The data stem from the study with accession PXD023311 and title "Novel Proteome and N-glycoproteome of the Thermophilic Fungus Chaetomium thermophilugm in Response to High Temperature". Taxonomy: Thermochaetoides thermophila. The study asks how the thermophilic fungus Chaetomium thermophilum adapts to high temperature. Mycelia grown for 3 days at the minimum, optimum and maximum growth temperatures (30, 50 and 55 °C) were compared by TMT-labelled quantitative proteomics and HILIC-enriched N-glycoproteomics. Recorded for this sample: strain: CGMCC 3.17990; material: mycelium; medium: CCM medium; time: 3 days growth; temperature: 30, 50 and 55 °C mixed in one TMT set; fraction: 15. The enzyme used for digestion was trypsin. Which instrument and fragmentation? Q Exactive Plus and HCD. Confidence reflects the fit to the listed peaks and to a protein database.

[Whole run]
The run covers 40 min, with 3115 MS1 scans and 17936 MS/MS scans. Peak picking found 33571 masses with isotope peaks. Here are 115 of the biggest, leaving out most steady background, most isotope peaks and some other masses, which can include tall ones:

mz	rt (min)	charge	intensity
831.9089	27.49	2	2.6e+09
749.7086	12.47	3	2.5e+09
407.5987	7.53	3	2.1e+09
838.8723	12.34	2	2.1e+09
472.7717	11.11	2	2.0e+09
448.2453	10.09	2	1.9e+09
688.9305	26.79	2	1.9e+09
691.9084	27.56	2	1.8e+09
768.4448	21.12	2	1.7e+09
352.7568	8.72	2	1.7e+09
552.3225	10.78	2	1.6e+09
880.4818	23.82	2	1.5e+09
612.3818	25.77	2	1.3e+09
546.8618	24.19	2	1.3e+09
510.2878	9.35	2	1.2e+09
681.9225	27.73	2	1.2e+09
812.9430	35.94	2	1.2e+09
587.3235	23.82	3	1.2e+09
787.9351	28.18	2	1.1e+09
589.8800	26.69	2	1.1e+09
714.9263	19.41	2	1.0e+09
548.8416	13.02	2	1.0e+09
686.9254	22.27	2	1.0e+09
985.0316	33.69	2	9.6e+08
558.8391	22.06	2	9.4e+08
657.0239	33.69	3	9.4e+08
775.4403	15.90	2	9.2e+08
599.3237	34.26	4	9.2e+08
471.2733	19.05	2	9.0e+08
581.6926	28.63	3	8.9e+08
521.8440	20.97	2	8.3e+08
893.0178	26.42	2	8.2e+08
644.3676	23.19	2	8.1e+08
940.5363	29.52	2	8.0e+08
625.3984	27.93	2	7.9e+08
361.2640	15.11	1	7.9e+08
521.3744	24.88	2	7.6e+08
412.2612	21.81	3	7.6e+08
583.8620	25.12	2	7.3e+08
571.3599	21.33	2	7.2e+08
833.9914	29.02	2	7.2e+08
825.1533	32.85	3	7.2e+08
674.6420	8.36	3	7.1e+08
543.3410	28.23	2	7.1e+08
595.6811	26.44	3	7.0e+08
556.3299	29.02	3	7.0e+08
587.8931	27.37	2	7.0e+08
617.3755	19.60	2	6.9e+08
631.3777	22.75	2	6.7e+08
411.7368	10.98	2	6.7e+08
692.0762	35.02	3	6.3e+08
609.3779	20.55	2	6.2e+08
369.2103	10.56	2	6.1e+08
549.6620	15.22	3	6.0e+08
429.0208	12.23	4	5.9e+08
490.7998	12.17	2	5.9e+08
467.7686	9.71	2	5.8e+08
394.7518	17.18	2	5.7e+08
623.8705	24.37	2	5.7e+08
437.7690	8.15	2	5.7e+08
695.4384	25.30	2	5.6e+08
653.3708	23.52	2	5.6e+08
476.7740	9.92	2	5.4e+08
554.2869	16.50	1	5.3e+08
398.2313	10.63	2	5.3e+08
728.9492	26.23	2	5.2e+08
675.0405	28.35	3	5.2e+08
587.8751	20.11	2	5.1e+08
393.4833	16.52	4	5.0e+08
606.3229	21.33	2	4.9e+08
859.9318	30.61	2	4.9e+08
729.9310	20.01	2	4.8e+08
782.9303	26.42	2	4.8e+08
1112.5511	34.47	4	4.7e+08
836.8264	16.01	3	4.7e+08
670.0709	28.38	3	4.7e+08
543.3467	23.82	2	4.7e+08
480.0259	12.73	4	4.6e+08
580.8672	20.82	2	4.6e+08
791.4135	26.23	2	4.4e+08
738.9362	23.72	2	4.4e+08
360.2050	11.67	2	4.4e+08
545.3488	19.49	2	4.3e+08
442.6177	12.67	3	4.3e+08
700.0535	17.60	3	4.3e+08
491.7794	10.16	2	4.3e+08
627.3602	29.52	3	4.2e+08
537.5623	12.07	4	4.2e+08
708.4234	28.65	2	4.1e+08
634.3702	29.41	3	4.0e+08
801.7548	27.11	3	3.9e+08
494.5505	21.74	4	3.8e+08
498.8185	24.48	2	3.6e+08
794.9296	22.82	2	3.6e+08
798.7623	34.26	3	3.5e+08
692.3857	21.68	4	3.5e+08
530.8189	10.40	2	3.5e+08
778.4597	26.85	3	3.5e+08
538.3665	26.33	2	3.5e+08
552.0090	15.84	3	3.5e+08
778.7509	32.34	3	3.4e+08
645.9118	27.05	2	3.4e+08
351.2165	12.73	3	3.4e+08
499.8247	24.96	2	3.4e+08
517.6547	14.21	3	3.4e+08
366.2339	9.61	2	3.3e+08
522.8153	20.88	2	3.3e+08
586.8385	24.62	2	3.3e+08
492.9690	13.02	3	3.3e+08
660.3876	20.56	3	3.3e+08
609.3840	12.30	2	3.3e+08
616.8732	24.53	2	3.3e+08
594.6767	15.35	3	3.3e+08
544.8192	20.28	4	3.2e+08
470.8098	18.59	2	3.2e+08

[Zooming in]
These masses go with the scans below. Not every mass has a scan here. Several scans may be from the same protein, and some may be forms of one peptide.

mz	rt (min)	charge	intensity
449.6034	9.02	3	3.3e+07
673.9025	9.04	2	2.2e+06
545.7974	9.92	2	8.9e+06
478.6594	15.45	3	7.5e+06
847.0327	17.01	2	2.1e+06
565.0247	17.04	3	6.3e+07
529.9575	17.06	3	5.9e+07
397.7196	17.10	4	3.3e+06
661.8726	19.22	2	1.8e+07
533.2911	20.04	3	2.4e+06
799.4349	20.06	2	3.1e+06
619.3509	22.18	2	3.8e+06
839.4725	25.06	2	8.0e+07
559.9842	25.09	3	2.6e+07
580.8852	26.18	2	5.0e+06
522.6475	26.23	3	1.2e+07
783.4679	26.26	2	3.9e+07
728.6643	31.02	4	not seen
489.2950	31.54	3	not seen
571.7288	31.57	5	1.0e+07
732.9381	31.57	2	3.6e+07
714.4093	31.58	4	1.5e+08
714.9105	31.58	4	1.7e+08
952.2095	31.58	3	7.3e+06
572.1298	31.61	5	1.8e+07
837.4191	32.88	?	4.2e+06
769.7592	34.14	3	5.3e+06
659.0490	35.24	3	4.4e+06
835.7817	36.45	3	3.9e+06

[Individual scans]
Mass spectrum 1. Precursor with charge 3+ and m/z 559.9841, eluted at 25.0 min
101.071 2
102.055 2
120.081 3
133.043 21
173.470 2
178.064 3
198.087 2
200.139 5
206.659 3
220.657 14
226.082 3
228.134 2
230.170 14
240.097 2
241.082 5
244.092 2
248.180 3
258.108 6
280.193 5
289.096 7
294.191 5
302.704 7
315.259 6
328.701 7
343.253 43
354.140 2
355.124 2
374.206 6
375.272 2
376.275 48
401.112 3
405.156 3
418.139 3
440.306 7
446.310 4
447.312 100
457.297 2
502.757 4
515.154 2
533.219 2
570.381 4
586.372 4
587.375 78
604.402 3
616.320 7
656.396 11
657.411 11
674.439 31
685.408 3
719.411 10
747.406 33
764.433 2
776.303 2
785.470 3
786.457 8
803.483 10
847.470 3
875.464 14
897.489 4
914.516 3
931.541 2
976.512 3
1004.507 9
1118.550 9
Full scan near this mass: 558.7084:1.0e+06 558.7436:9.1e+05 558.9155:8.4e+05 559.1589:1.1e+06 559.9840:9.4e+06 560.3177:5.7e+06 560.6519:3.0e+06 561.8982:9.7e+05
Best hit: [TMT6plex]-LPFC[Carbamidomethyl]QENLAK[TMT6plex]
Confidence in the match: high
Peak labels: Imm-Q at 101.071, Imm-E at 102.055, Imm-F at 120.081, Imm-C(cam) at 133.043, NL-CO internal at 200.139, EN-H2O internal at 226.082, NL internal at 228.134, intact tag at 230.170, QE-H2O internal at 240.097, EN internal at 244.092, QE internal at 258.108, C[Carbamidomethyl]Q internal at 289.096, a1 at 315.259, b1 at 343.253, y1 at 376.275, PFC[Carbamidomethyl] internal at 405.156, C[Carbamidomethyl]QE internal at 418.139, b2 at 440.306, y2 at 447.312, PFC[Carbamidomethyl]Q internal at 533.219, b3 at 587.375, y4-NH3 at 657.411, y4 at 674.439, a4 at 719.411, b4 at 747.406, PFC[Carbamidomethyl]QEN internal at 776.303, y5-H2O at 785.470, y5-NH3 at 786.457, y5 at 803.483, a5 at 847.470, b5 at 875.464, y6-NH3 at 914.516, y6 at 931.541, a6 at 976.512, b6 at 1004.507, b7 at 1118.550

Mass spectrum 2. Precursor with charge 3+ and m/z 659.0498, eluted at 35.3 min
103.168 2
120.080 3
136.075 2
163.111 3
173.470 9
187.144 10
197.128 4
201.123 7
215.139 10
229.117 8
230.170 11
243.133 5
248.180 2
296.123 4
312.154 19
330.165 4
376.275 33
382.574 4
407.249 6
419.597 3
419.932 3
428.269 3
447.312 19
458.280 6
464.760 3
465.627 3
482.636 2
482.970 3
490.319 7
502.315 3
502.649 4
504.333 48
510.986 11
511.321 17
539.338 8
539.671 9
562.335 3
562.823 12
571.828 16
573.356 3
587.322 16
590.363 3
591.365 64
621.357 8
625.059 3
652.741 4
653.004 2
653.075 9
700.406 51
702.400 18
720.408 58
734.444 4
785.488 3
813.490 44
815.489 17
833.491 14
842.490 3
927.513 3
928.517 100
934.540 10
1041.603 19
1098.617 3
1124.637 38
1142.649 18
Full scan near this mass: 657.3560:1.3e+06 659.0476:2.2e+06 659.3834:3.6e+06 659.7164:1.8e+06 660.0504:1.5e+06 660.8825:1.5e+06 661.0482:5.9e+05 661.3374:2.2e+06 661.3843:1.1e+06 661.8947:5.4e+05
Best hit: [TMT6plex]-LDELIDITIESGAK[TMT6plex]
Confidence in the match: high
Peak labels: IT-CO internal at 187.144, IT-H2O internal at 197.128, ID-CO internal at 201.123, IT internal at 215.139, ID internal at 229.117, intact tag at 230.170, EL internal at 243.133, DIT-H2O internal at 312.154, DIT internal at 330.165, y1 at 376.275, y2 at 447.312, b2 at 458.280, y3 at 504.333, y4-H2O at 573.356, b3 at 587.322, y4 at 591.365, b4 at 700.406, y5-H2O at 702.400, y5 at 720.408, b5 at 813.490, y6 at 833.491, b6 at 928.517, y7 at 934.540, b7 at 1041.603, b8-H2O at 1124.637, b8 at 1142.649

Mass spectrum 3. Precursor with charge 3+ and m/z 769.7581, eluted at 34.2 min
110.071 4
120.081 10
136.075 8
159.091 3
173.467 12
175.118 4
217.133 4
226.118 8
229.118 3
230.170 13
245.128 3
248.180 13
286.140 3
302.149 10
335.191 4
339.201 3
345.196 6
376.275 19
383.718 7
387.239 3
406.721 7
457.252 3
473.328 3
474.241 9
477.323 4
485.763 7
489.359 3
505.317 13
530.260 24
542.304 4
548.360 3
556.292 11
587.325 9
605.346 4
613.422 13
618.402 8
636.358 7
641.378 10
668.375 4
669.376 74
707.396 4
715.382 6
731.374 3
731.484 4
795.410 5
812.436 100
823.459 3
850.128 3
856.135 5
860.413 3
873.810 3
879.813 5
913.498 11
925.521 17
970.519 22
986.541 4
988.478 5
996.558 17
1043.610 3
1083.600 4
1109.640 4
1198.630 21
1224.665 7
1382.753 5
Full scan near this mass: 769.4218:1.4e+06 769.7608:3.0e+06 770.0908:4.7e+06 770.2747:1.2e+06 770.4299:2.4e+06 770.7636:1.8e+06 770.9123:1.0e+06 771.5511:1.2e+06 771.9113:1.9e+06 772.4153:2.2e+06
Best hit: [TMT6plex]-DPNLPFGIDLALPQIGGNAR
Confidence in the match: high
Peak labels: Imm-F at 120.081, y1 at 175.118, PF-CO internal at 217.133, PQ internal at 226.118, ID internal at 229.118, intact tag at 230.170, PF internal at 245.128, GID internal at 286.140, PFG internal at 302.149, LPQ internal at 339.201, b1 at 345.196, y8(2+) at 406.721, y5 at 474.241, PFGID internal at 530.260, b3 at 556.292, y6 at 587.325, a4 at 641.378, b4 at 669.376, y7 at 715.382, y8-NH3 at 795.410, y8 at 812.436, b6 at 913.498, y9 at 925.521, b7 at 970.519, y10 at 996.558, b8 at 1083.600, y11 at 1109.640, b9 at 1198.630, y12 at 1224.665, b11 at 1382.753

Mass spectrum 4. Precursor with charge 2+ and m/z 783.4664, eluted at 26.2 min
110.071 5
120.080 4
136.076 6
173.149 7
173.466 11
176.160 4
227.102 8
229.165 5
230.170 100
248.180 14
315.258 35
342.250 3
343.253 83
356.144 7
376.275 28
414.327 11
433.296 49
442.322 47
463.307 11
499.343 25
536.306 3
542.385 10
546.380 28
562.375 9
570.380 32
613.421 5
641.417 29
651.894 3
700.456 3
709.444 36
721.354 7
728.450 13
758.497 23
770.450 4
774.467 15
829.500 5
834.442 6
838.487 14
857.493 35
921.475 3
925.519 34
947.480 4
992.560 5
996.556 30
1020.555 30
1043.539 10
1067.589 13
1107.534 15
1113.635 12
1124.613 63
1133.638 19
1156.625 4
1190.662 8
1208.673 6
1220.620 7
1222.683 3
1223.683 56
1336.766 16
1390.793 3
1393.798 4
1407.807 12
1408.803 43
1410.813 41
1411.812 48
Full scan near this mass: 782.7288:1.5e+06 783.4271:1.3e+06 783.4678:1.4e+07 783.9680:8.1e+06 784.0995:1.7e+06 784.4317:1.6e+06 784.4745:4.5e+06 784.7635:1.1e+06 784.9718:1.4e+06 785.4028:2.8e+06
Best hit: [TMT6plex]-LVGAASEYLGK[TMT6plex]
Confidence in the match: high
Peak labels: Imm-Y at 136.076, intact tag at 230.170, a1 at 315.258, b1 at 343.253, y1 at 376.275, a2 at 414.327, y2 at 433.296, b2 at 442.322, b3 at 499.343, a4 at 542.385, y3 at 546.380, b4 at 570.380, a5 at 613.421, b5 at 641.417, a6 at 700.456, y4 at 709.444, b6 at 728.450, precursor-H2O(2+) at 774.467, a7 at 829.500, y5 at 838.487, b7 at 857.493, y6 at 925.519, a8 at 992.560, y7 at 996.556, b8 at 1020.555, y8 at 1067.589, y9 at 1124.613, b9 at 1133.638, b10 at 1190.662, y10 at 1223.683

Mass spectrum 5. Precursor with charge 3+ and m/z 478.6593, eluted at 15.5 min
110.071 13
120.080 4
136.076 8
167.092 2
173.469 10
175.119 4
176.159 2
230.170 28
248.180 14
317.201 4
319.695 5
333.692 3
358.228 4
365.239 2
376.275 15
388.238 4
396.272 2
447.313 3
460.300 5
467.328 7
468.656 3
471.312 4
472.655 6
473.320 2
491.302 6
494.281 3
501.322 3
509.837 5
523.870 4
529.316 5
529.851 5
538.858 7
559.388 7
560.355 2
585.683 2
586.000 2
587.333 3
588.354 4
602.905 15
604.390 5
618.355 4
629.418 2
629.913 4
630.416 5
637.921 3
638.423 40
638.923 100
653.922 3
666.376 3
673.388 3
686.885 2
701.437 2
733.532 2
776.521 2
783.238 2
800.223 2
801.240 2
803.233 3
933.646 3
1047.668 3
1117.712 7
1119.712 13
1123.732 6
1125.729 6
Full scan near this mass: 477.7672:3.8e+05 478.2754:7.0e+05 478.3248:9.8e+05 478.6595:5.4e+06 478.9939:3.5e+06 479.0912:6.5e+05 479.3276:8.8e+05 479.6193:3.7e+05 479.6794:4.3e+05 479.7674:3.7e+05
Best hit: [TMT6plex]-SALSIK[TMT6plex]K[TMT6plex]
Confidence in the match: fairly high
Peak labels: intact tag at 230.170, b1 at 317.201, y1 at 376.275, b2 at 388.238, y4(2+) at 467.328, precursor-H2O(3+) at 472.655, b3 at 501.322, y5(2+) at 523.870, b6(2+) at 529.851, y6(2+) at 559.388, a4 at 560.355, b4 at 588.354, b5 at 701.437, y2 at 733.532, y4 at 933.646

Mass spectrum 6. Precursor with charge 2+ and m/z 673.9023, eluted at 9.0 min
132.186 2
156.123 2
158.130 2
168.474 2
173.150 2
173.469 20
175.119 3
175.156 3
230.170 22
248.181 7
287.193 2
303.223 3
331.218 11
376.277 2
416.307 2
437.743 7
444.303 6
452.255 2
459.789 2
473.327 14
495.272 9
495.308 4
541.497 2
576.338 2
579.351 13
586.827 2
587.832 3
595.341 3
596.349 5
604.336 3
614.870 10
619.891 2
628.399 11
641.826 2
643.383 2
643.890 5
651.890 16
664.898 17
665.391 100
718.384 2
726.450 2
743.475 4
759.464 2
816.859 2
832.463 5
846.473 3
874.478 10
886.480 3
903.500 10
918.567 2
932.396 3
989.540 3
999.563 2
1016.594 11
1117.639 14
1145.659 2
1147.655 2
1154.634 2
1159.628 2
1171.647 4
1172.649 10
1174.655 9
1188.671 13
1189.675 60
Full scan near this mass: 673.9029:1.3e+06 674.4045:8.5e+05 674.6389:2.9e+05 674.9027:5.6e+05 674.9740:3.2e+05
Best hit: [TMT6plex]-TLC[Carbamidomethyl]GGRPK[TMT6plex]
Confidence in the match: high
Peak labels: intact tag at 230.170, a1 at 303.223, b1 at 331.218, y1 at 376.277, a2 at 416.307, b6(2+) at 437.743, b2 at 444.303, y6(2+) at 452.255, y2 at 473.327, a3 at 576.338, b3 at 604.336, precursor-H2O(2+) at 664.898, precursor-NH3(2+) at 665.391, y5-NH3 at 726.450, y5 at 743.475, b6 at 874.478, y6-NH3 at 886.480, y6 at 903.500, y7-NH3 at 999.563, y7 at 1016.594

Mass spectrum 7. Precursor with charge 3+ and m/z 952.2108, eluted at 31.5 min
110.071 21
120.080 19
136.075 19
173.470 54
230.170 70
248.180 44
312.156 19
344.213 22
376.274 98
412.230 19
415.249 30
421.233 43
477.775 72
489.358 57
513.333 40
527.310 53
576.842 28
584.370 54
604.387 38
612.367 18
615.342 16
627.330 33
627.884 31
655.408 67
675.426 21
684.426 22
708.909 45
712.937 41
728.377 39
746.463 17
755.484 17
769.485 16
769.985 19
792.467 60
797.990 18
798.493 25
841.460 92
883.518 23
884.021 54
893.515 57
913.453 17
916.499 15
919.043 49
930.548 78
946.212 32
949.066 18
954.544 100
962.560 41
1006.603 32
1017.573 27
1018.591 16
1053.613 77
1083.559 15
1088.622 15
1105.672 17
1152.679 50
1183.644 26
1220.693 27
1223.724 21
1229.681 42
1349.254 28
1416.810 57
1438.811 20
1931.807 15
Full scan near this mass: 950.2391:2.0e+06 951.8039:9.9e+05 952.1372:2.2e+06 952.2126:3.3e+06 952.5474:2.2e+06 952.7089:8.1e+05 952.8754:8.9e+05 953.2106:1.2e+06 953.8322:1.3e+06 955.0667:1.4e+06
Best hit: [TMT6plex]-NAPDTILVVATNPVDVLTHAAHK[TMT6plex]
Confidence in the match: high
Peak labels: Imm-H at 110.071, intact tag at 230.170, PVD internal at 312.156, b1 at 344.213, y1 at 376.274, b2 at 415.249, y2 at 513.333, y3 at 584.370, b4 at 627.330, y4 at 655.408, y11(2+) at 708.909, b5 at 728.377, y5 at 792.467, b6 at 841.460, y6 at 893.515, precursor-H2O(3+) at 946.212, b7 at 954.544, y7 at 1006.603, b8 at 1053.613, y8 at 1105.672, b9 at 1152.679, y9 at 1220.693, b10 at 1223.724, y11 at 1416.810, b12 at 1438.811

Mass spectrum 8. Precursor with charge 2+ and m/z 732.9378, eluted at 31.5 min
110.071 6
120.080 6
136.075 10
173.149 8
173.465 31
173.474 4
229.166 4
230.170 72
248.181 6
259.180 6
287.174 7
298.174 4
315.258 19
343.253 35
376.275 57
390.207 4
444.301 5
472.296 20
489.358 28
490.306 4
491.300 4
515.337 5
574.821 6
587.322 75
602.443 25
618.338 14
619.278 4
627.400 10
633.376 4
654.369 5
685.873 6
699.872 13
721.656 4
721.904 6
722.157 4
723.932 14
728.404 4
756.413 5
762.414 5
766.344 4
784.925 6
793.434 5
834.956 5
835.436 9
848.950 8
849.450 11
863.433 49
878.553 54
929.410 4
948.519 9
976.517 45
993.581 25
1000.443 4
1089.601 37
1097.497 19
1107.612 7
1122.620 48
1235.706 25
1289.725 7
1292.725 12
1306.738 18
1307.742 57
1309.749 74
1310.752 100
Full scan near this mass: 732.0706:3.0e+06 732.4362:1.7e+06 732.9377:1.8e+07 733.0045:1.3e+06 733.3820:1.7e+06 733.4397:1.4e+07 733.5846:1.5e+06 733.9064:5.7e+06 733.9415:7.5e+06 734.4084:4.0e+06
Best hit: [TMT6plex]-IEDFELLK[TMT6plex]
Confidence in the match: high
Peak labels: Imm-F at 120.080, intact tag at 230.170, a1 at 315.258, b1 at 343.253, y1 at 376.275, a2 at 444.301, b2 at 472.296, y2 at 489.358, b3 at 587.322, y3 at 602.443, precursor-H2O(2+) at 723.932, a5 at 835.436, b5 at 863.433, y5 at 878.553, a6 at 948.519, b6 at 976.517, y6 at 993.581, b7 at 1089.601, y7 at 1122.620

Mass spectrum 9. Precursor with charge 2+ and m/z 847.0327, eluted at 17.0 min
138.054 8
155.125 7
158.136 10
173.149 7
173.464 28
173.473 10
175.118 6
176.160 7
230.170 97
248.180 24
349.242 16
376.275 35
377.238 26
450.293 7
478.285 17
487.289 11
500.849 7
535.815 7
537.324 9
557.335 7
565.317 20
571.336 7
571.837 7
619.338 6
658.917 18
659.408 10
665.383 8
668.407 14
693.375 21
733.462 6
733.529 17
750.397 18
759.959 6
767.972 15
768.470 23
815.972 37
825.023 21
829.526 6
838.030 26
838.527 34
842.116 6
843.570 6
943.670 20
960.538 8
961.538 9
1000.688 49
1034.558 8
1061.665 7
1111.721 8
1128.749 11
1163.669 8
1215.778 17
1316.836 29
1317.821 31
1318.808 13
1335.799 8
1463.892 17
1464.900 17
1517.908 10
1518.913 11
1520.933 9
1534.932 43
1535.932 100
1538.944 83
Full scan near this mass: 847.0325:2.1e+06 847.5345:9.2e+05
Best hit: [TMT6plex]-FTSQGPLK[TMT6plex]K[TMT6plex]
Confidence in the match: high
Peak labels: intact tag at 230.170, a1 at 349.242, y1 at 376.275, b1 at 377.238, a2 at 450.293, b2 at 478.285, y5(2+) at 500.849, a3 at 537.324, b3 at 565.317, y8(2+) at 658.917, a4 at 665.383, b4 at 693.375, y2 at 733.529, b5 at 750.397, precursor-H2O(2+) at 838.030, precursor-NH3(2+) at 838.527, y4 at 943.670, b7 at 960.538, b7 13C at 961.538, y5 at 1000.688, y6-NH3 at 1111.721, y6 at 1128.749, y7 at 1215.778, y8 at 1316.836

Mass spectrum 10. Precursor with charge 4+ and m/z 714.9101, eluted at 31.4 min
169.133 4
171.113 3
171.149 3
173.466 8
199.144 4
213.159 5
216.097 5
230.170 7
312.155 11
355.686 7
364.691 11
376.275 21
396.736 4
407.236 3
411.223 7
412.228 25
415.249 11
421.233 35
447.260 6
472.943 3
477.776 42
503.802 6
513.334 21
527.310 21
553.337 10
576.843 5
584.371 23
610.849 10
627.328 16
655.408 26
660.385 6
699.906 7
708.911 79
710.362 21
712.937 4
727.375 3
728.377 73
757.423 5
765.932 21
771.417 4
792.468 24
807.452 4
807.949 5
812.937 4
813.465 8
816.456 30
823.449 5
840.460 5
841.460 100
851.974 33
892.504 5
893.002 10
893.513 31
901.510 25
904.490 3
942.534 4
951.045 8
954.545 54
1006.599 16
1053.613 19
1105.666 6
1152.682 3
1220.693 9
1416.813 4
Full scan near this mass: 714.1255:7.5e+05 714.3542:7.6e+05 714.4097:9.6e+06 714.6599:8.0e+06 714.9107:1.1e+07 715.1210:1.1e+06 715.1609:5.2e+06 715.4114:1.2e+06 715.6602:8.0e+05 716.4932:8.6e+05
Best hit: [TMT6plex]-NAPDTILVVATNPVDVLTHAAHK[TMT6plex] selected as M+2
Confidence in the match: high
Peak labels: VA internal at 171.113, VV-CO internal at 171.149, VV internal at 199.144, LV internal at 213.159, TN internal at 216.097, intact tag at 230.170, PVD internal at 312.155, y1 at 376.275, y5(2+) at 396.736, PVDV internal at 411.223, b2 at 415.249, y6(2+) at 447.260, y11(3+) at 472.943, y7(2+) at 503.802, y2 at 513.334, y8(2+) at 553.337, y3 at 584.371, y9(2+) at 610.849, b4 at 627.328, y4 at 655.408, y10(2+) at 660.385, y11-H2O(2+) at 699.906, y11(2+) at 708.911, b5-H2O at 710.362, b5 at 728.377, y12-NH3(2+) at 757.423, y12(2+) at 765.932, y5 at 792.468, y13-H2O(2+) at 807.452, y13-NH3(2+) at 807.949, a6 at 813.465, y13(2+) at 816.456, b6-H2O at 823.449, b6 at 841.460, y14(2+) at 851.974, y15-H2O(2+) at 892.504, y15-NH3(2+) at 893.002, y6 at 893.513, y15(2+) at 901.510, y16-NH3(2+) at 942.534, y16(2+) at 951.045, b7 at 954.545, y7 at 1006.599, b8 at 1053.613, y8 at 1105.666, b9 at 1152.682, y9 at 1220.693, y11 at 1416.813

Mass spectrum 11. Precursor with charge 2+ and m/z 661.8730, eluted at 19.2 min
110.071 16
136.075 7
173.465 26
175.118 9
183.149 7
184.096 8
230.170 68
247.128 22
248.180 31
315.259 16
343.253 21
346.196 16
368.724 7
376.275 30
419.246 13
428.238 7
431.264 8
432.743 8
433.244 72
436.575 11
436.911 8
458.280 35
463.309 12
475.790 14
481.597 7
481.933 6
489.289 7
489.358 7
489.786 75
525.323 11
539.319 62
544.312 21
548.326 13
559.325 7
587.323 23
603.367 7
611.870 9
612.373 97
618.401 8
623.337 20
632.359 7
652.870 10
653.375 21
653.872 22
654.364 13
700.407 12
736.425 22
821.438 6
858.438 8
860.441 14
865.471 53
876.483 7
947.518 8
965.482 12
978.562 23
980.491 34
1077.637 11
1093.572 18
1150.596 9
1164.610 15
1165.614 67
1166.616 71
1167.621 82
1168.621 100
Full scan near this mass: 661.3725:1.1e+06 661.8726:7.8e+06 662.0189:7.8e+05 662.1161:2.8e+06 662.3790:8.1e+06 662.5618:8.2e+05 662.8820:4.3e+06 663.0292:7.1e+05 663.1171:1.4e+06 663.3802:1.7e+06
Best hit: [TMT6plex]-IDELC[Carbamidomethyl]SK[TMT6plex]
Confidence in the match: high
Peak labels: intact tag at 230.170, a1 at 315.259, b1 at 343.253, y1 at 376.275, b2 at 458.280, y2 at 463.309, a3 at 559.325, b3 at 587.323, y3 at 623.337, precursor-H2O(2+) at 652.870, b4 at 700.407, y4 at 736.425, b5 at 860.441, y5 at 865.471, y6 at 980.491

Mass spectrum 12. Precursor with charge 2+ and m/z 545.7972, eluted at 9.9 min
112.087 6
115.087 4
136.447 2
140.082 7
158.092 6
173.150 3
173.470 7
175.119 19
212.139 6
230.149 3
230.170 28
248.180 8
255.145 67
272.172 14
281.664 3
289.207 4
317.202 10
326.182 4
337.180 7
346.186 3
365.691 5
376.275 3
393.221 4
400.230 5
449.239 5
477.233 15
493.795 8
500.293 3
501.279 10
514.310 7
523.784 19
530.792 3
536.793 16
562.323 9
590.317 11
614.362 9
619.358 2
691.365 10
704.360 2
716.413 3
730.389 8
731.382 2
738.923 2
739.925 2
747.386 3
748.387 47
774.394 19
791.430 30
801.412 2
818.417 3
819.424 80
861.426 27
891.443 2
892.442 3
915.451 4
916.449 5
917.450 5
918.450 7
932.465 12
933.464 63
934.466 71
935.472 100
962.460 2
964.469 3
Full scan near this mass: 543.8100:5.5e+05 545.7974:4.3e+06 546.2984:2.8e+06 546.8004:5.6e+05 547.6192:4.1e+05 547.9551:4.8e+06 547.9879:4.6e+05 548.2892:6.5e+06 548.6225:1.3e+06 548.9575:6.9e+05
Best hit: [TMT6plex]-SC[Carbamidomethyl]ITGAPR
Confidence in the match: high
Peak labels: Imm-R-NH3 at 112.087, y1-NH3 at 158.092, y1 at 175.119, intact tag at 230.170, y2-NH3 at 255.145, y2 at 272.172, a1 at 289.207, b1 at 317.202, y3-NH3 at 326.182, y4 at 400.230, a2 at 449.239, b2 at 477.233, y5 at 501.279, precursor-H2O(2+) at 536.793, a3 at 562.323, b3 at 590.317, y6 at 614.362, b4 at 691.365, b5 at 748.387, y7 at 774.394, a6 at 791.430, b6-H2O at 801.412, b6 at 819.424

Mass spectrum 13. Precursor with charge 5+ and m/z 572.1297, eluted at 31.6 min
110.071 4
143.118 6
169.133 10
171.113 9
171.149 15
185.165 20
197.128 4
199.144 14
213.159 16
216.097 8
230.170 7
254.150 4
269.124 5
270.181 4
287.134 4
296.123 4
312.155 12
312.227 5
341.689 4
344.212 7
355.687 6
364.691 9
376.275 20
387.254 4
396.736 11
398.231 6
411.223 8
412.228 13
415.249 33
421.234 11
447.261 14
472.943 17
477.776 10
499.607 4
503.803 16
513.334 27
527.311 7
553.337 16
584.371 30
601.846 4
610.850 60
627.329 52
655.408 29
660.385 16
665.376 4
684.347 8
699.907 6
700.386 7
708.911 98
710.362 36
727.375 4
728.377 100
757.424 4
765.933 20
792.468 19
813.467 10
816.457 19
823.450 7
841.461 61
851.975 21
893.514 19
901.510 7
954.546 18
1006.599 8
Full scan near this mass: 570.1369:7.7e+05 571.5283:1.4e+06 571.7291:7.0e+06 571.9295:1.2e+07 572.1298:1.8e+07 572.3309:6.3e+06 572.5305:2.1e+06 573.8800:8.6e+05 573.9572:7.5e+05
Best hit: [TMT6plex]-NAPDTILVVATNPVDVLTHAAHK[TMT6plex] selected as M+2
Confidence in the match: high
Peak labels: Imm-H at 110.071, VA-CO internal at 143.118, PV-CO internal at 169.133, VA internal at 171.113, VV-CO internal at 171.149, LV-CO internal at 185.165, PV internal at 197.128, VV internal at 199.144, LV internal at 213.159, TN internal at 216.097, intact tag at 230.170, ATN-H2O internal at 269.124, VVA internal at 270.181, ATN internal at 287.134, PVD internal at 312.155, LVV internal at 312.227, b1 at 344.212, y1 at 376.275, a2 at 387.254, y5(2+) at 396.736, PVDV internal at 411.223, b2 at 415.249, y6(2+) at 447.261, y11(3+) at 472.943, y7(2+) at 503.803, y2 at 513.334, y8(2+) at 553.337, y3 at 584.371, y9-H2O(2+) at 601.846, y9(2+) at 610.850, b4 at 627.329, y4 at 655.408, y10(2+) at 660.385, y11-H2O(2+) at 699.907, a5 at 700.386, y11(2+) at 708.911, b5-H2O at 710.362, b5 at 728.377, y12-NH3(2+) at 757.424, y12(2+) at 765.933, y5 at 792.468, a6 at 813.467, y13(2+) at 816.457, b6-H2O at 823.450, b6 at 841.461, y14(2+) at 851.975, y6 at 893.514, y15(2+) at 901.510, b7 at 954.546, y7 at 1006.599

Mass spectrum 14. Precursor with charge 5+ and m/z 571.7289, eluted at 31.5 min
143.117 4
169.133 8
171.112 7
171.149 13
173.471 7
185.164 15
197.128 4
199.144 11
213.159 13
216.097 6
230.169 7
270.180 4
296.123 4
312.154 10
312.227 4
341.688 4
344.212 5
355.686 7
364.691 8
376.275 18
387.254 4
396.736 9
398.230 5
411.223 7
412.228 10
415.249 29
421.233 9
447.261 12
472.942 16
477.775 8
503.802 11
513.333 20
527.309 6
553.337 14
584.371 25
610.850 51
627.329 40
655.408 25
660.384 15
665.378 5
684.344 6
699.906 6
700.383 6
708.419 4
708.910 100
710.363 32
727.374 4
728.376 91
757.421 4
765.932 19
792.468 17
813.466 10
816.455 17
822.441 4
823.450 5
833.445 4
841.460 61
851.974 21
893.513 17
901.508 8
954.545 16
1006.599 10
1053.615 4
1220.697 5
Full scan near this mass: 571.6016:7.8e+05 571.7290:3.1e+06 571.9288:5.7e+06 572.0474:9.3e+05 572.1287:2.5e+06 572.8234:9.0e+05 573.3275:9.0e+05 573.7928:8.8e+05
Same neutral mass as scan 7, in a different charge state and at about the same time. Shared peaks include that scan's y2, y3, y4, y5, y6, y7, y9 and y11(2+).
Best hit: [TMT6plex]-NAPDTILVVATNPVDVLTHAAHK[TMT6plex]
Confidence in the match: high
Peak labels: VA-CO internal at 143.117, PV-CO internal at 169.133, VA internal at 171.112, VV-CO internal at 171.149, LV-CO internal at 185.164, PV internal at 197.128, VV internal at 199.144, LV internal at 213.159, TN internal at 216.097, intact tag at 230.169, VVA internal at 270.180, PVD internal at 312.154, LVV internal at 312.227, b1 at 344.212, y1 at 376.275, a2 at 387.254, y5(2+) at 396.736, PVDV internal at 411.223, b2 at 415.249, y6(2+) at 447.261, y11(3+) at 472.942, y7(2+) at 503.802, y2 at 513.333, y8(2+) at 553.337, y3 at 584.371, y9(2+) at 610.850, b4 at 627.329, y4 at 655.408, y10(2+) at 660.384, y11-H2O(2+) at 699.906, a5 at 700.383, y11(2+) at 708.910, b5-H2O at 710.363, b5 at 728.376, y12-NH3(2+) at 757.421, y12(2+) at 765.932, y5 at 792.468, a6 at 813.466, y13(2+) at 816.455, b6-H2O at 823.450, b6 at 841.460, y14(2+) at 851.974, y6 at 893.513, y15(2+) at 901.508, b7 at 954.545, y7 at 1006.599, b8 at 1053.615, y9 at 1220.697

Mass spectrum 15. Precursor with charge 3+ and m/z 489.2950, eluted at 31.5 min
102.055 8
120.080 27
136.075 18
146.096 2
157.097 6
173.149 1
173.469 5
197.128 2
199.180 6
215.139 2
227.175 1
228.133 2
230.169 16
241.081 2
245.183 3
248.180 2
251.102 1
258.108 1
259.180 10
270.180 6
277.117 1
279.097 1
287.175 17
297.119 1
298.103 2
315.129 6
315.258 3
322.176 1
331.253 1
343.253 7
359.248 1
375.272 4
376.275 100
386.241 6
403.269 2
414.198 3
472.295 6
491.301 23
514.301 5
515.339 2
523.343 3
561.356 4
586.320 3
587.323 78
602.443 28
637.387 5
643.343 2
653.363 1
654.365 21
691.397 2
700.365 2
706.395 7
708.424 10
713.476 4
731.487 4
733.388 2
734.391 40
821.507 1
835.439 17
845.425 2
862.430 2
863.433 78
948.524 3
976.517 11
Best hit: [TMT6plex]-IEDFELLK[TMT6plex] selected as M+1
Confidence in the match: high
Peak labels: Imm-E at 102.055, Imm-F at 120.080, LL-CO internal at 199.180, LL internal at 227.175, intact tag at 230.169, y2(2+) at 245.183, FE internal at 277.117, a1 at 315.258, b1 at 343.253, y1-NH3 at 359.248, y1 at 376.275, b2 at 472.295, b3 at 587.323, y3 at 602.443, a4 at 706.395, y4-H2O at 713.476, y4 at 731.487, b4 at 734.391, a5 at 835.439, b5-H2O at 845.425, b5 at 863.433, a6 at 948.524, b6 at 976.517

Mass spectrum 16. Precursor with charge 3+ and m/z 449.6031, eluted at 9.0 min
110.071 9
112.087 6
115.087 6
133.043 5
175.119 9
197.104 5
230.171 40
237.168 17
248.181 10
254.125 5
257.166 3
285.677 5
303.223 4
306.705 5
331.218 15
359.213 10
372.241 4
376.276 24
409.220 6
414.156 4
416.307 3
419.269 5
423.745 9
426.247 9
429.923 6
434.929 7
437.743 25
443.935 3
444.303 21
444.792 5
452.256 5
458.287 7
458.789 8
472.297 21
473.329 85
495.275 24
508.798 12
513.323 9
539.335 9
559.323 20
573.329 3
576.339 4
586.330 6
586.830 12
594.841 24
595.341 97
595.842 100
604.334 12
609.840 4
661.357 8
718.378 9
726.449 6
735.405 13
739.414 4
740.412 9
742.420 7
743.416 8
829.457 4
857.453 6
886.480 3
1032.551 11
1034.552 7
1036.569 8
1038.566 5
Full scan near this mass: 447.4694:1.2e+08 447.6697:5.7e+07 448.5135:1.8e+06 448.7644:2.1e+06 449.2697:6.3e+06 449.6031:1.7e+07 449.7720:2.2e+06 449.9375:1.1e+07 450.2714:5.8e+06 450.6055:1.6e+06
Same neutral mass as scan 6, in a different charge state and at about the same time. Shared peaks include scan 6's b1, b2, b3, b6(2+), y1, y2 and y6(2+).
Best hit: [TMT6plex]-TLC[Carbamidomethyl]GGRPK[TMT6plex]
Confidence in the match: high
Peak labels: Imm-R-NH3 at 112.087, Imm-C(cam) at 133.043, intact tag at 230.171, y2(2+) at 237.168, a1 at 303.223, y3-NH3(2+) at 306.705, b1 at 331.218, y5(2+) at 372.241, y1 at 376.276, a2 at 416.307, b6(2+) at 437.743, b2 at 444.303, y6(2+) at 452.256, y2 at 473.329, y7(2+) at 508.798, a3 at 576.339, b3 at 604.334, b4 at 661.357, b5 at 718.378, y5-NH3 at 726.449, b6-NH3 at 857.453, y6-NH3 at 886.480

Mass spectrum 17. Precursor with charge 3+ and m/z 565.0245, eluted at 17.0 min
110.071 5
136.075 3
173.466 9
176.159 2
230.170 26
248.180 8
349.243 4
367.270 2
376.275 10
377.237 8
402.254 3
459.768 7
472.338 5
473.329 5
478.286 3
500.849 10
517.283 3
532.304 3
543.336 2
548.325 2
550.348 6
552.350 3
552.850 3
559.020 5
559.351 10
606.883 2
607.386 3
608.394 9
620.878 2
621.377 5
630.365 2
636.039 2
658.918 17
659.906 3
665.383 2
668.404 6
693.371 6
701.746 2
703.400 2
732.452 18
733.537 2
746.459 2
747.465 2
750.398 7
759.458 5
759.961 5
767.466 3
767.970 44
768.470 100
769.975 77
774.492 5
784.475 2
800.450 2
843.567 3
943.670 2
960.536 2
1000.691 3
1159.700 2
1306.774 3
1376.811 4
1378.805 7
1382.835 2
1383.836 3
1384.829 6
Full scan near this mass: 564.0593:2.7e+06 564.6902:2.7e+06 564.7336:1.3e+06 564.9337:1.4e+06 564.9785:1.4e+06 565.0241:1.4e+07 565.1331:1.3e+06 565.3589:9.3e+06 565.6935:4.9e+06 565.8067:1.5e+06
The same neutral mass as scan 9, at another charge and at about the same time. Recurring here: scan 9's b5, b7, y1, y2, y4, y5, y5(2+) and y8(2+).
Best hit: [TMT6plex]-FTSQGPLK[TMT6plex]K[TMT6plex]
Confidence in the match: high
Peak labels: intact tag at 230.170, a1 at 349.243, y2(2+) at 367.270, y1 at 376.275, b1 at 377.237, y4(2+) at 472.338, b2 at 478.286, y5(2+) at 500.849, precursor-H2O(3+) at 559.020, precursor-NH3(3+) at 559.351, y7(2+) at 608.394, y8(2+) at 658.918, a4 at 665.383, b4 at 693.371, y2 at 733.537, b5 at 750.398, y4 at 943.670, b7 at 960.536, y5 at 1000.691

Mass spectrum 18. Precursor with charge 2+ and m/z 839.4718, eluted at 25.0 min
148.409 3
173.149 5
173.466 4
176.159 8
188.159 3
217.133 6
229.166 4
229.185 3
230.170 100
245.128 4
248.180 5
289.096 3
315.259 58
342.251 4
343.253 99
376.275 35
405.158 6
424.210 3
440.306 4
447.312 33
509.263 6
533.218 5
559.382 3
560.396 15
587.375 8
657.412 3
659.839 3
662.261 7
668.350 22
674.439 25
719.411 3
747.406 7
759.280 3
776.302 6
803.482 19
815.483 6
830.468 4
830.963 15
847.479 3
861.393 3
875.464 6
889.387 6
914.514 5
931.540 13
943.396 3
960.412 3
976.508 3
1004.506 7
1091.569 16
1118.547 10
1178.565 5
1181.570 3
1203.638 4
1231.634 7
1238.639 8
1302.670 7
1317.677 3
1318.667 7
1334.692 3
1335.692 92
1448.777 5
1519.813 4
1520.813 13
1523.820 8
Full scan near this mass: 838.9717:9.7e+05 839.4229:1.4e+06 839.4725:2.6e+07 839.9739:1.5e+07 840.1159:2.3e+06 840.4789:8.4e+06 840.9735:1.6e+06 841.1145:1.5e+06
Same neutral mass as scan 1, at another charge and at about the same time. Recurring here: scan 1's b5, b6, b7, y1, y2, y4, y5 and y6.
Best hit: [TMT6plex]-LPFC[Carbamidomethyl]QENLAK[TMT6plex]
Confidence in the match: high
Peak labels: PF-CO internal at 217.133, intact tag at 230.170, PF internal at 245.128, C[Carbamidomethyl]Q internal at 289.096, a1 at 315.259, b1 at 343.253, y1 at 376.275, PFC[Carbamidomethyl] internal at 405.158, b2 at 440.306, y2 at 447.312, PFC[Carbamidomethyl]Q internal at 533.218, a3 at 559.382, y3 at 560.396, b3 at 587.375, y4-NH3 at 657.412, y9-NH3(2+) at 659.839, PFC[Carbamidomethyl]QE internal at 662.261, y9(2+) at 668.350, y4 at 674.439, a4 at 719.411, b4 at 747.406, PFC[Carbamidomethyl]QEN internal at 776.302, y5 at 803.482, precursor-H2O(2+) at 830.468, precursor-NH3(2+) at 830.963, b5 at 875.464, y6-NH3 at 914.514, y6 at 931.540, a6 at 976.508, b6 at 1004.506, y7 at 1091.569, b7 at 1118.547, a8 at 1203.638, b8 at 1231.634, y8 at 1238.639, b9 at 1302.670, y9-H2O at 1317.677, y9-NH3 at 1318.667, y9 at 1335.692

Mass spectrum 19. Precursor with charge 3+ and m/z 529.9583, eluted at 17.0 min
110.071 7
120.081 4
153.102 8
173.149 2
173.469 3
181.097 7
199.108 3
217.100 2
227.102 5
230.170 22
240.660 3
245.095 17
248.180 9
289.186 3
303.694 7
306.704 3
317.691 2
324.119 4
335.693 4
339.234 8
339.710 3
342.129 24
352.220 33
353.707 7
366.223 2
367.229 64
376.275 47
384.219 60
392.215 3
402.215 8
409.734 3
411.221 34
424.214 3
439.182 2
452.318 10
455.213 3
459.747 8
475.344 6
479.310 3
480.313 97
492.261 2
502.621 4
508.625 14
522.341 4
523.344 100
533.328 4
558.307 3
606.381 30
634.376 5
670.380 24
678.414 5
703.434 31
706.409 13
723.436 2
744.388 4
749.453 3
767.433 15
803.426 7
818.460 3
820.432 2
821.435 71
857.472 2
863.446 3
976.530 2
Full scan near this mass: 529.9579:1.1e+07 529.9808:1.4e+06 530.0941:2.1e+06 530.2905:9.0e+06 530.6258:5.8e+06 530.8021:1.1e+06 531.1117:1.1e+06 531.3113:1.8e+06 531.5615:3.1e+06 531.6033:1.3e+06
Best hit: [TMT6plex]-HLPEDPM[Oxidation]FK[TMT6plex]
Confidence in the match: high
Peak labels: Imm-H at 110.071, Imm-F at 120.081, PE-CO internal at 199.108, PM[Oxidation]-CO internal at 217.100, PE internal at 227.102, intact tag at 230.170, b2(2+) at 240.660, PM[Oxidation] internal at 245.095, b3(2+) at 289.186, y3-CH4SO(2+) at 303.694, PED-H2O internal at 324.119, y3(2+) at 335.693, a1 at 339.234, PED internal at 342.129, y4-CH4SO(2+) at 352.220, b4(2+) at 353.707, b1 at 367.229, y1 at 376.275, y4(2+) at 384.219, b5-H2O(2+) at 402.215, b5(2+) at 411.221, PEDP internal at 439.182, a2 at 452.318, LPED internal at 455.213, b6(2+) at 459.747, b2 at 480.313, precursor-CH4SO(3+) at 508.625, y2 at 523.344, y3-CH4SO at 606.381, y3 at 670.380, a4 at 678.414, y4-CH4SO at 703.434, b4 at 706.409, y4 at 767.433, b5-H2O at 803.426, y5-CH4SO at 818.460, b5 at 821.435

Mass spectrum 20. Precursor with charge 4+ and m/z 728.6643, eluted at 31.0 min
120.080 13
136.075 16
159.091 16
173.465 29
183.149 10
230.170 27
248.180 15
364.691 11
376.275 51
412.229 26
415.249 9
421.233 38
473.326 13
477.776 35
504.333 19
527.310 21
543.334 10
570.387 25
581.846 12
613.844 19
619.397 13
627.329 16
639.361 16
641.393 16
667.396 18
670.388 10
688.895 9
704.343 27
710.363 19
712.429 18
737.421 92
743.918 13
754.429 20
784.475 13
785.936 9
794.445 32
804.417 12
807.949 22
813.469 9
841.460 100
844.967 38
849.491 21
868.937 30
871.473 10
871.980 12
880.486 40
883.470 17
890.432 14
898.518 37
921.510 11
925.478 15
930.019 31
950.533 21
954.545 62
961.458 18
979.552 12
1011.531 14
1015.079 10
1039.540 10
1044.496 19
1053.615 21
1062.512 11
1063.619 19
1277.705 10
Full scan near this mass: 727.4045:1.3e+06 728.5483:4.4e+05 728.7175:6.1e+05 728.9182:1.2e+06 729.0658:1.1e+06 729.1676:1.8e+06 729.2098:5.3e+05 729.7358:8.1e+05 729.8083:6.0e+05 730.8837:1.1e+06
Relative to scan 7, the neutral mass is about 57.02 Da heavier. The peaks in common include scan 7's b2, b4, b6, b7, b8 and y1. Moved by the same mass: that scan's y3 to 641.393, y4 to 712.429, y5 to 849.491, y6 to 950.533, y7 to 1063.619.
Best hit: [TMT6plex]-NAPDTILVVATNPVDVLTHAAH[Carbamidomethyl]K[TMT6plex]
Confidence in the match: medium
Peak labels: intact tag at 230.170, y1 at 376.275, b2 at 415.249, y8(2+) at 581.846, b4 at 627.329, y9(2+) at 639.361, y3 at 641.393, y10(2+) at 688.895, b5-H2O at 710.363, y4 at 712.429, y11(2+) at 737.421, y12-NH3(2+) at 785.936, y12(2+) at 794.445, a6 at 813.469, b6 at 841.460, y13(2+) at 844.967, y5 at 849.491, y14-H2O(2+) at 871.473, y14-H2O(2+) 13C at 871.980, y14(2+) at 880.486, y15-NH3(2+) at 921.510, y15(2+) at 930.019, y6 at 950.533, b7 at 954.545, y16(2+) at 979.552, b8 at 1053.615, y7 at 1063.619, y9 at 1277.705

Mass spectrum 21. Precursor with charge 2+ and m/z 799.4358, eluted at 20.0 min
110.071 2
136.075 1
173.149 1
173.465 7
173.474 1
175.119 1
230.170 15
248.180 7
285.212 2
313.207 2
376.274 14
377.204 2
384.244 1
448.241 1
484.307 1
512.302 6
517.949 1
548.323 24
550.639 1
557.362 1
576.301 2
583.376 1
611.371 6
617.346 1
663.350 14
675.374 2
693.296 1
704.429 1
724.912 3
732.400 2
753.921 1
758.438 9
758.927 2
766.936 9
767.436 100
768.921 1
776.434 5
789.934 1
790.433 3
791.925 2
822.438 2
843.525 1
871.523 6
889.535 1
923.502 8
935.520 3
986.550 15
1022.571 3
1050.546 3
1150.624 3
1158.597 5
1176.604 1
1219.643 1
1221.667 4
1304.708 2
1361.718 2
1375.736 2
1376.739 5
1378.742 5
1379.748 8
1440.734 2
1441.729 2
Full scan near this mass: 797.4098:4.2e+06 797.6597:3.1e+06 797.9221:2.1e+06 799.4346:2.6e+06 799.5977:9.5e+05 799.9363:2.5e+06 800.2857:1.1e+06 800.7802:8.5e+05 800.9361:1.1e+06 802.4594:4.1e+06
Best hit: [TMT6plex]-M[Oxidation]AQVFLN[Deamidated]GDK[TMT6plex]
Confidence in the match: high
Peak labels: intact tag at 230.170, y1 at 376.274, b1 at 377.204, b2-CH4SO at 384.244, b2 at 448.241, b3-CH4SO at 512.302, y3 at 548.323, b3 at 576.301, b4-CH4SO at 611.371, y4 at 663.350, b4 at 675.374, b5-CH4SO at 758.438, precursor-CH4SO(2+) at 767.436, y5 at 776.434, precursor-H2O(2+) at 790.433, b5 at 822.438, b6-CH4SO at 871.523, y6 at 923.502, b6 at 935.520, b7-CH4SO at 986.550, y7 at 1022.571, b7 at 1050.546, y8 at 1150.624, b9-CH4SO at 1158.597, y9 at 1221.667

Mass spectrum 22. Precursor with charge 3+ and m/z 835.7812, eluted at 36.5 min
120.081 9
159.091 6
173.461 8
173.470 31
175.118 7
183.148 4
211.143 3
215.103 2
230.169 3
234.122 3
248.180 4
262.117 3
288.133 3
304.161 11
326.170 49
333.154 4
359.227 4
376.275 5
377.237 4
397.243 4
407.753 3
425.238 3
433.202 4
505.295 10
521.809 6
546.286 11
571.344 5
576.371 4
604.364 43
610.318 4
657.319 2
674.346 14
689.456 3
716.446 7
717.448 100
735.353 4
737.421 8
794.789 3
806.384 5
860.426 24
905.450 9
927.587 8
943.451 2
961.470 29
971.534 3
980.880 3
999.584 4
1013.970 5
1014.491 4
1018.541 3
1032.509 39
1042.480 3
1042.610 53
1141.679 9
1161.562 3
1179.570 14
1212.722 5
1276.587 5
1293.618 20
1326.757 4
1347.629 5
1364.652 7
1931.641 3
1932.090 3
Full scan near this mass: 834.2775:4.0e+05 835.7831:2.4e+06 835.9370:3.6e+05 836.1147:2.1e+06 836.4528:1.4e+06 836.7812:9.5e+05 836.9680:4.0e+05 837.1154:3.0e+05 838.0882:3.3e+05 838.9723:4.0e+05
Best hit: [TMT6plex]-FQVLPLDVANFATWQLEER
Confidence in the match: high
Peak labels: Imm-F at 120.081, Imm-W at 159.091, y1 at 175.118, LP-CO internal at 183.148, LP internal at 211.143, DV internal at 215.103, intact tag at 230.169, NF-CO internal at 234.122, NF internal at 262.117, TW internal at 288.133, y2 at 304.161, PLD internal at 326.170, ANF internal at 333.154, b1 at 377.237, PLDV internal at 425.238, y3 at 433.202, b2 at 505.295, y4 at 546.286, a3 at 576.371, b3 at 604.364, PLDVAN internal at 610.318, y5-NH3 at 657.319, y5 at 674.346, a4 at 689.456, b4 at 717.448, y6 at 860.426, b6 at 927.587, y7-H2O at 943.451, y7 at 961.470, y8-H2O at 1014.491, y8 at 1032.509, b7 at 1042.610, b8 at 1141.679, y9-H2O at 1161.562, y9 at 1179.570, b9 at 1212.722, y10-NH3 at 1276.587, y10 at 1293.618, b10 at 1326.757, y11-NH3 at 1347.629, y11 at 1364.652

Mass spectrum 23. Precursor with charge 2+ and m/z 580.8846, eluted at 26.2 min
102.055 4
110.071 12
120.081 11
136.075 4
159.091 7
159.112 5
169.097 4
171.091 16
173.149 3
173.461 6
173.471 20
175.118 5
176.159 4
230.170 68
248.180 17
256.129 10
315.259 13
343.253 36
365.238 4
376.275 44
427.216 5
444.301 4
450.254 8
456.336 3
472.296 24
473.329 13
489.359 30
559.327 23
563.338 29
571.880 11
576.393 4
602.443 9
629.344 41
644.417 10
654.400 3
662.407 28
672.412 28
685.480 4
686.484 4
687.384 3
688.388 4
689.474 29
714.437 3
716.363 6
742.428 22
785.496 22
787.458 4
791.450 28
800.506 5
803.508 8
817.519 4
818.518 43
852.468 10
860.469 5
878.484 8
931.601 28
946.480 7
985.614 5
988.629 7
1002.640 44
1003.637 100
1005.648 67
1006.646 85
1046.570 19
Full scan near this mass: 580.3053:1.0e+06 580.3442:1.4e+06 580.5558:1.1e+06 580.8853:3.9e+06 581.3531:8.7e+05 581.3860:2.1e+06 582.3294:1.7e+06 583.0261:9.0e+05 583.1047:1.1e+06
Best hit: unidentified

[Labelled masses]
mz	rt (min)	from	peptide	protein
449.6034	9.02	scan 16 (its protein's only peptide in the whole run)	[TMT6plex]-TLC[Carbamidomethyl]GGRPK[TMT6plex]	DUF7707 domain-containing protein (G0SDX5) (rests on one peptide)
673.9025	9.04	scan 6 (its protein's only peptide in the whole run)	[TMT6plex]-TLC[Carbamidomethyl]GGRPK[TMT6plex]	DUF7707 domain-containing protein (G0SDX5) (rests on one peptide)
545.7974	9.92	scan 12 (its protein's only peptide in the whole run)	[TMT6plex]-SC[Carbamidomethyl]ITGAPR	Chromosome disjunction protein 3 (G0SEX3) (rests on one peptide)
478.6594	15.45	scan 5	[TMT6plex]-SALSIK[TMT6plex]K[TMT6plex]	L-lactate dehydrogenase (G0SC13)
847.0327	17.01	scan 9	[TMT6plex]-FTSQGPLK[TMT6plex]K[TMT6plex]	Carbon-sulfur lyase-like protein (G0SDD3)
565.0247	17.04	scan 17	[TMT6plex]-FTSQGPLK[TMT6plex]K[TMT6plex]	Carbon-sulfur lyase-like protein (G0SDD3)
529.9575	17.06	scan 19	[TMT6plex]-HLPEDPM[Oxidation]FK[TMT6plex]	Citrate synthase (G0S029)
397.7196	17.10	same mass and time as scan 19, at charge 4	[TMT6plex]-HLPEDPM[Oxidation]FK[TMT6plex]	Citrate synthase (G0S029)
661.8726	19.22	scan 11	[TMT6plex]-IDELC[Carbamidomethyl]SK[TMT6plex]	2-nitropropane dioxygenase-like protein (G0SGG5)
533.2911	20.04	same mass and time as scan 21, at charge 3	[TMT6plex]-M[Oxidation]AQVFLN[Deamidated]GDK[TMT6plex]	2-nitropropane dioxygenase-like protein (G0SGG5)
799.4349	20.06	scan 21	[TMT6plex]-M[Oxidation]AQVFLN[Deamidated]GDK[TMT6plex]	2-nitropropane dioxygenase-like protein (G0SGG5)
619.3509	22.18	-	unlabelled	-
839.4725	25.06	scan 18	[TMT6plex]-LPFC[Carbamidomethyl]QENLAK[TMT6plex]	Carbon-sulfur lyase-like protein (G0SDD3)
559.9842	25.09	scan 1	[TMT6plex]-LPFC[Carbamidomethyl]QENLAK[TMT6plex]	Carbon-sulfur lyase-like protein (G0SDD3)
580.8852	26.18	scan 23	unlabelled	-
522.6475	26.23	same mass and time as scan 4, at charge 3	[TMT6plex]-LVGAASEYLGK[TMT6plex]	Putative heat shock protein (G0RZX9)
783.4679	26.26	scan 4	[TMT6plex]-LVGAASEYLGK[TMT6plex]	Putative heat shock protein (G0RZX9)
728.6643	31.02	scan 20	[TMT6plex]-NAPDTILVVATNPVDVLTHAAH[Carbamidomethyl]K[TMT6plex] (uncertain)	L-lactate dehydrogenase (G0SC13), if the peptide is right
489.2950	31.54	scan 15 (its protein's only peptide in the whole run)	[TMT6plex]-IEDFELLK[TMT6plex] selected as M+1	non-specific serine/threonine protein kinase (G0S6P6) (rests on one peptide)
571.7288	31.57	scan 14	[TMT6plex]-NAPDTILVVATNPVDVLTHAAHK[TMT6plex]	L-lactate dehydrogenase (G0SC13)
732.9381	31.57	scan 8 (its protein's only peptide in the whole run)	[TMT6plex]-IEDFELLK[TMT6plex]	non-specific serine/threonine protein kinase (G0S6P6) (rests on one peptide)
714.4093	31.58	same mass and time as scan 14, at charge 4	[TMT6plex]-NAPDTILVVATNPVDVLTHAAHK[TMT6plex]	L-lactate dehydrogenase (G0SC13)
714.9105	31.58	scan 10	[TMT6plex]-NAPDTILVVATNPVDVLTHAAHK[TMT6plex] selected as M+2	L-lactate dehydrogenase (G0SC13)
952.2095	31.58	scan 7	[TMT6plex]-NAPDTILVVATNPVDVLTHAAHK[TMT6plex]	L-lactate dehydrogenase (G0SC13)
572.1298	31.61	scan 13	[TMT6plex]-NAPDTILVVATNPVDVLTHAAHK[TMT6plex] selected as M+2	L-lactate dehydrogenase (G0SC13)
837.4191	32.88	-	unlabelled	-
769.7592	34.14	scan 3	[TMT6plex]-DPNLPFGIDLALPQIGGNAR	2-nitropropane dioxygenase-like protein (G0SGG5)
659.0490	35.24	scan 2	[TMT6plex]-LDELIDITIESGAK[TMT6plex]	2-nitropropane dioxygenase-like protein (G0SGG5)
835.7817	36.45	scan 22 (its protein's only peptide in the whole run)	[TMT6plex]-FQVLPLDVANFATWQLEER	tRNA (adenine(58)-N(1))-methyltransferase non-catalytic subunit TRM6 (G0S3F1) (rests on one peptide)

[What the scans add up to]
- Scans 1, 9, 17 and 18: 2 peptides of Carbon-sulfur lyase-like protein (CTHT_0051380, G0SDD3, Chaetomium thermophilum). These scans cover residues 51-59 and 120-129 of its 136 residues.
- Scans 2, 3, 11 and 21: 4 peptides of 2-nitropropane dioxygenase-like protein (CTHT_0066250, G0SGG5, Chaetomium thermophilum). These scans cover residues 71-90, 101-114, 283-289 and 340-349 of its 352 residues.
- Scans 5, 7, 10, 13 and 14: 2 peptides of L-lactate dehydrogenase (CTHT_0055530, G0SC13, Chaetomium thermophilum). These scans cover residues 115-137 and 305-311 of its 316 residues. Scan 20 may belong here too.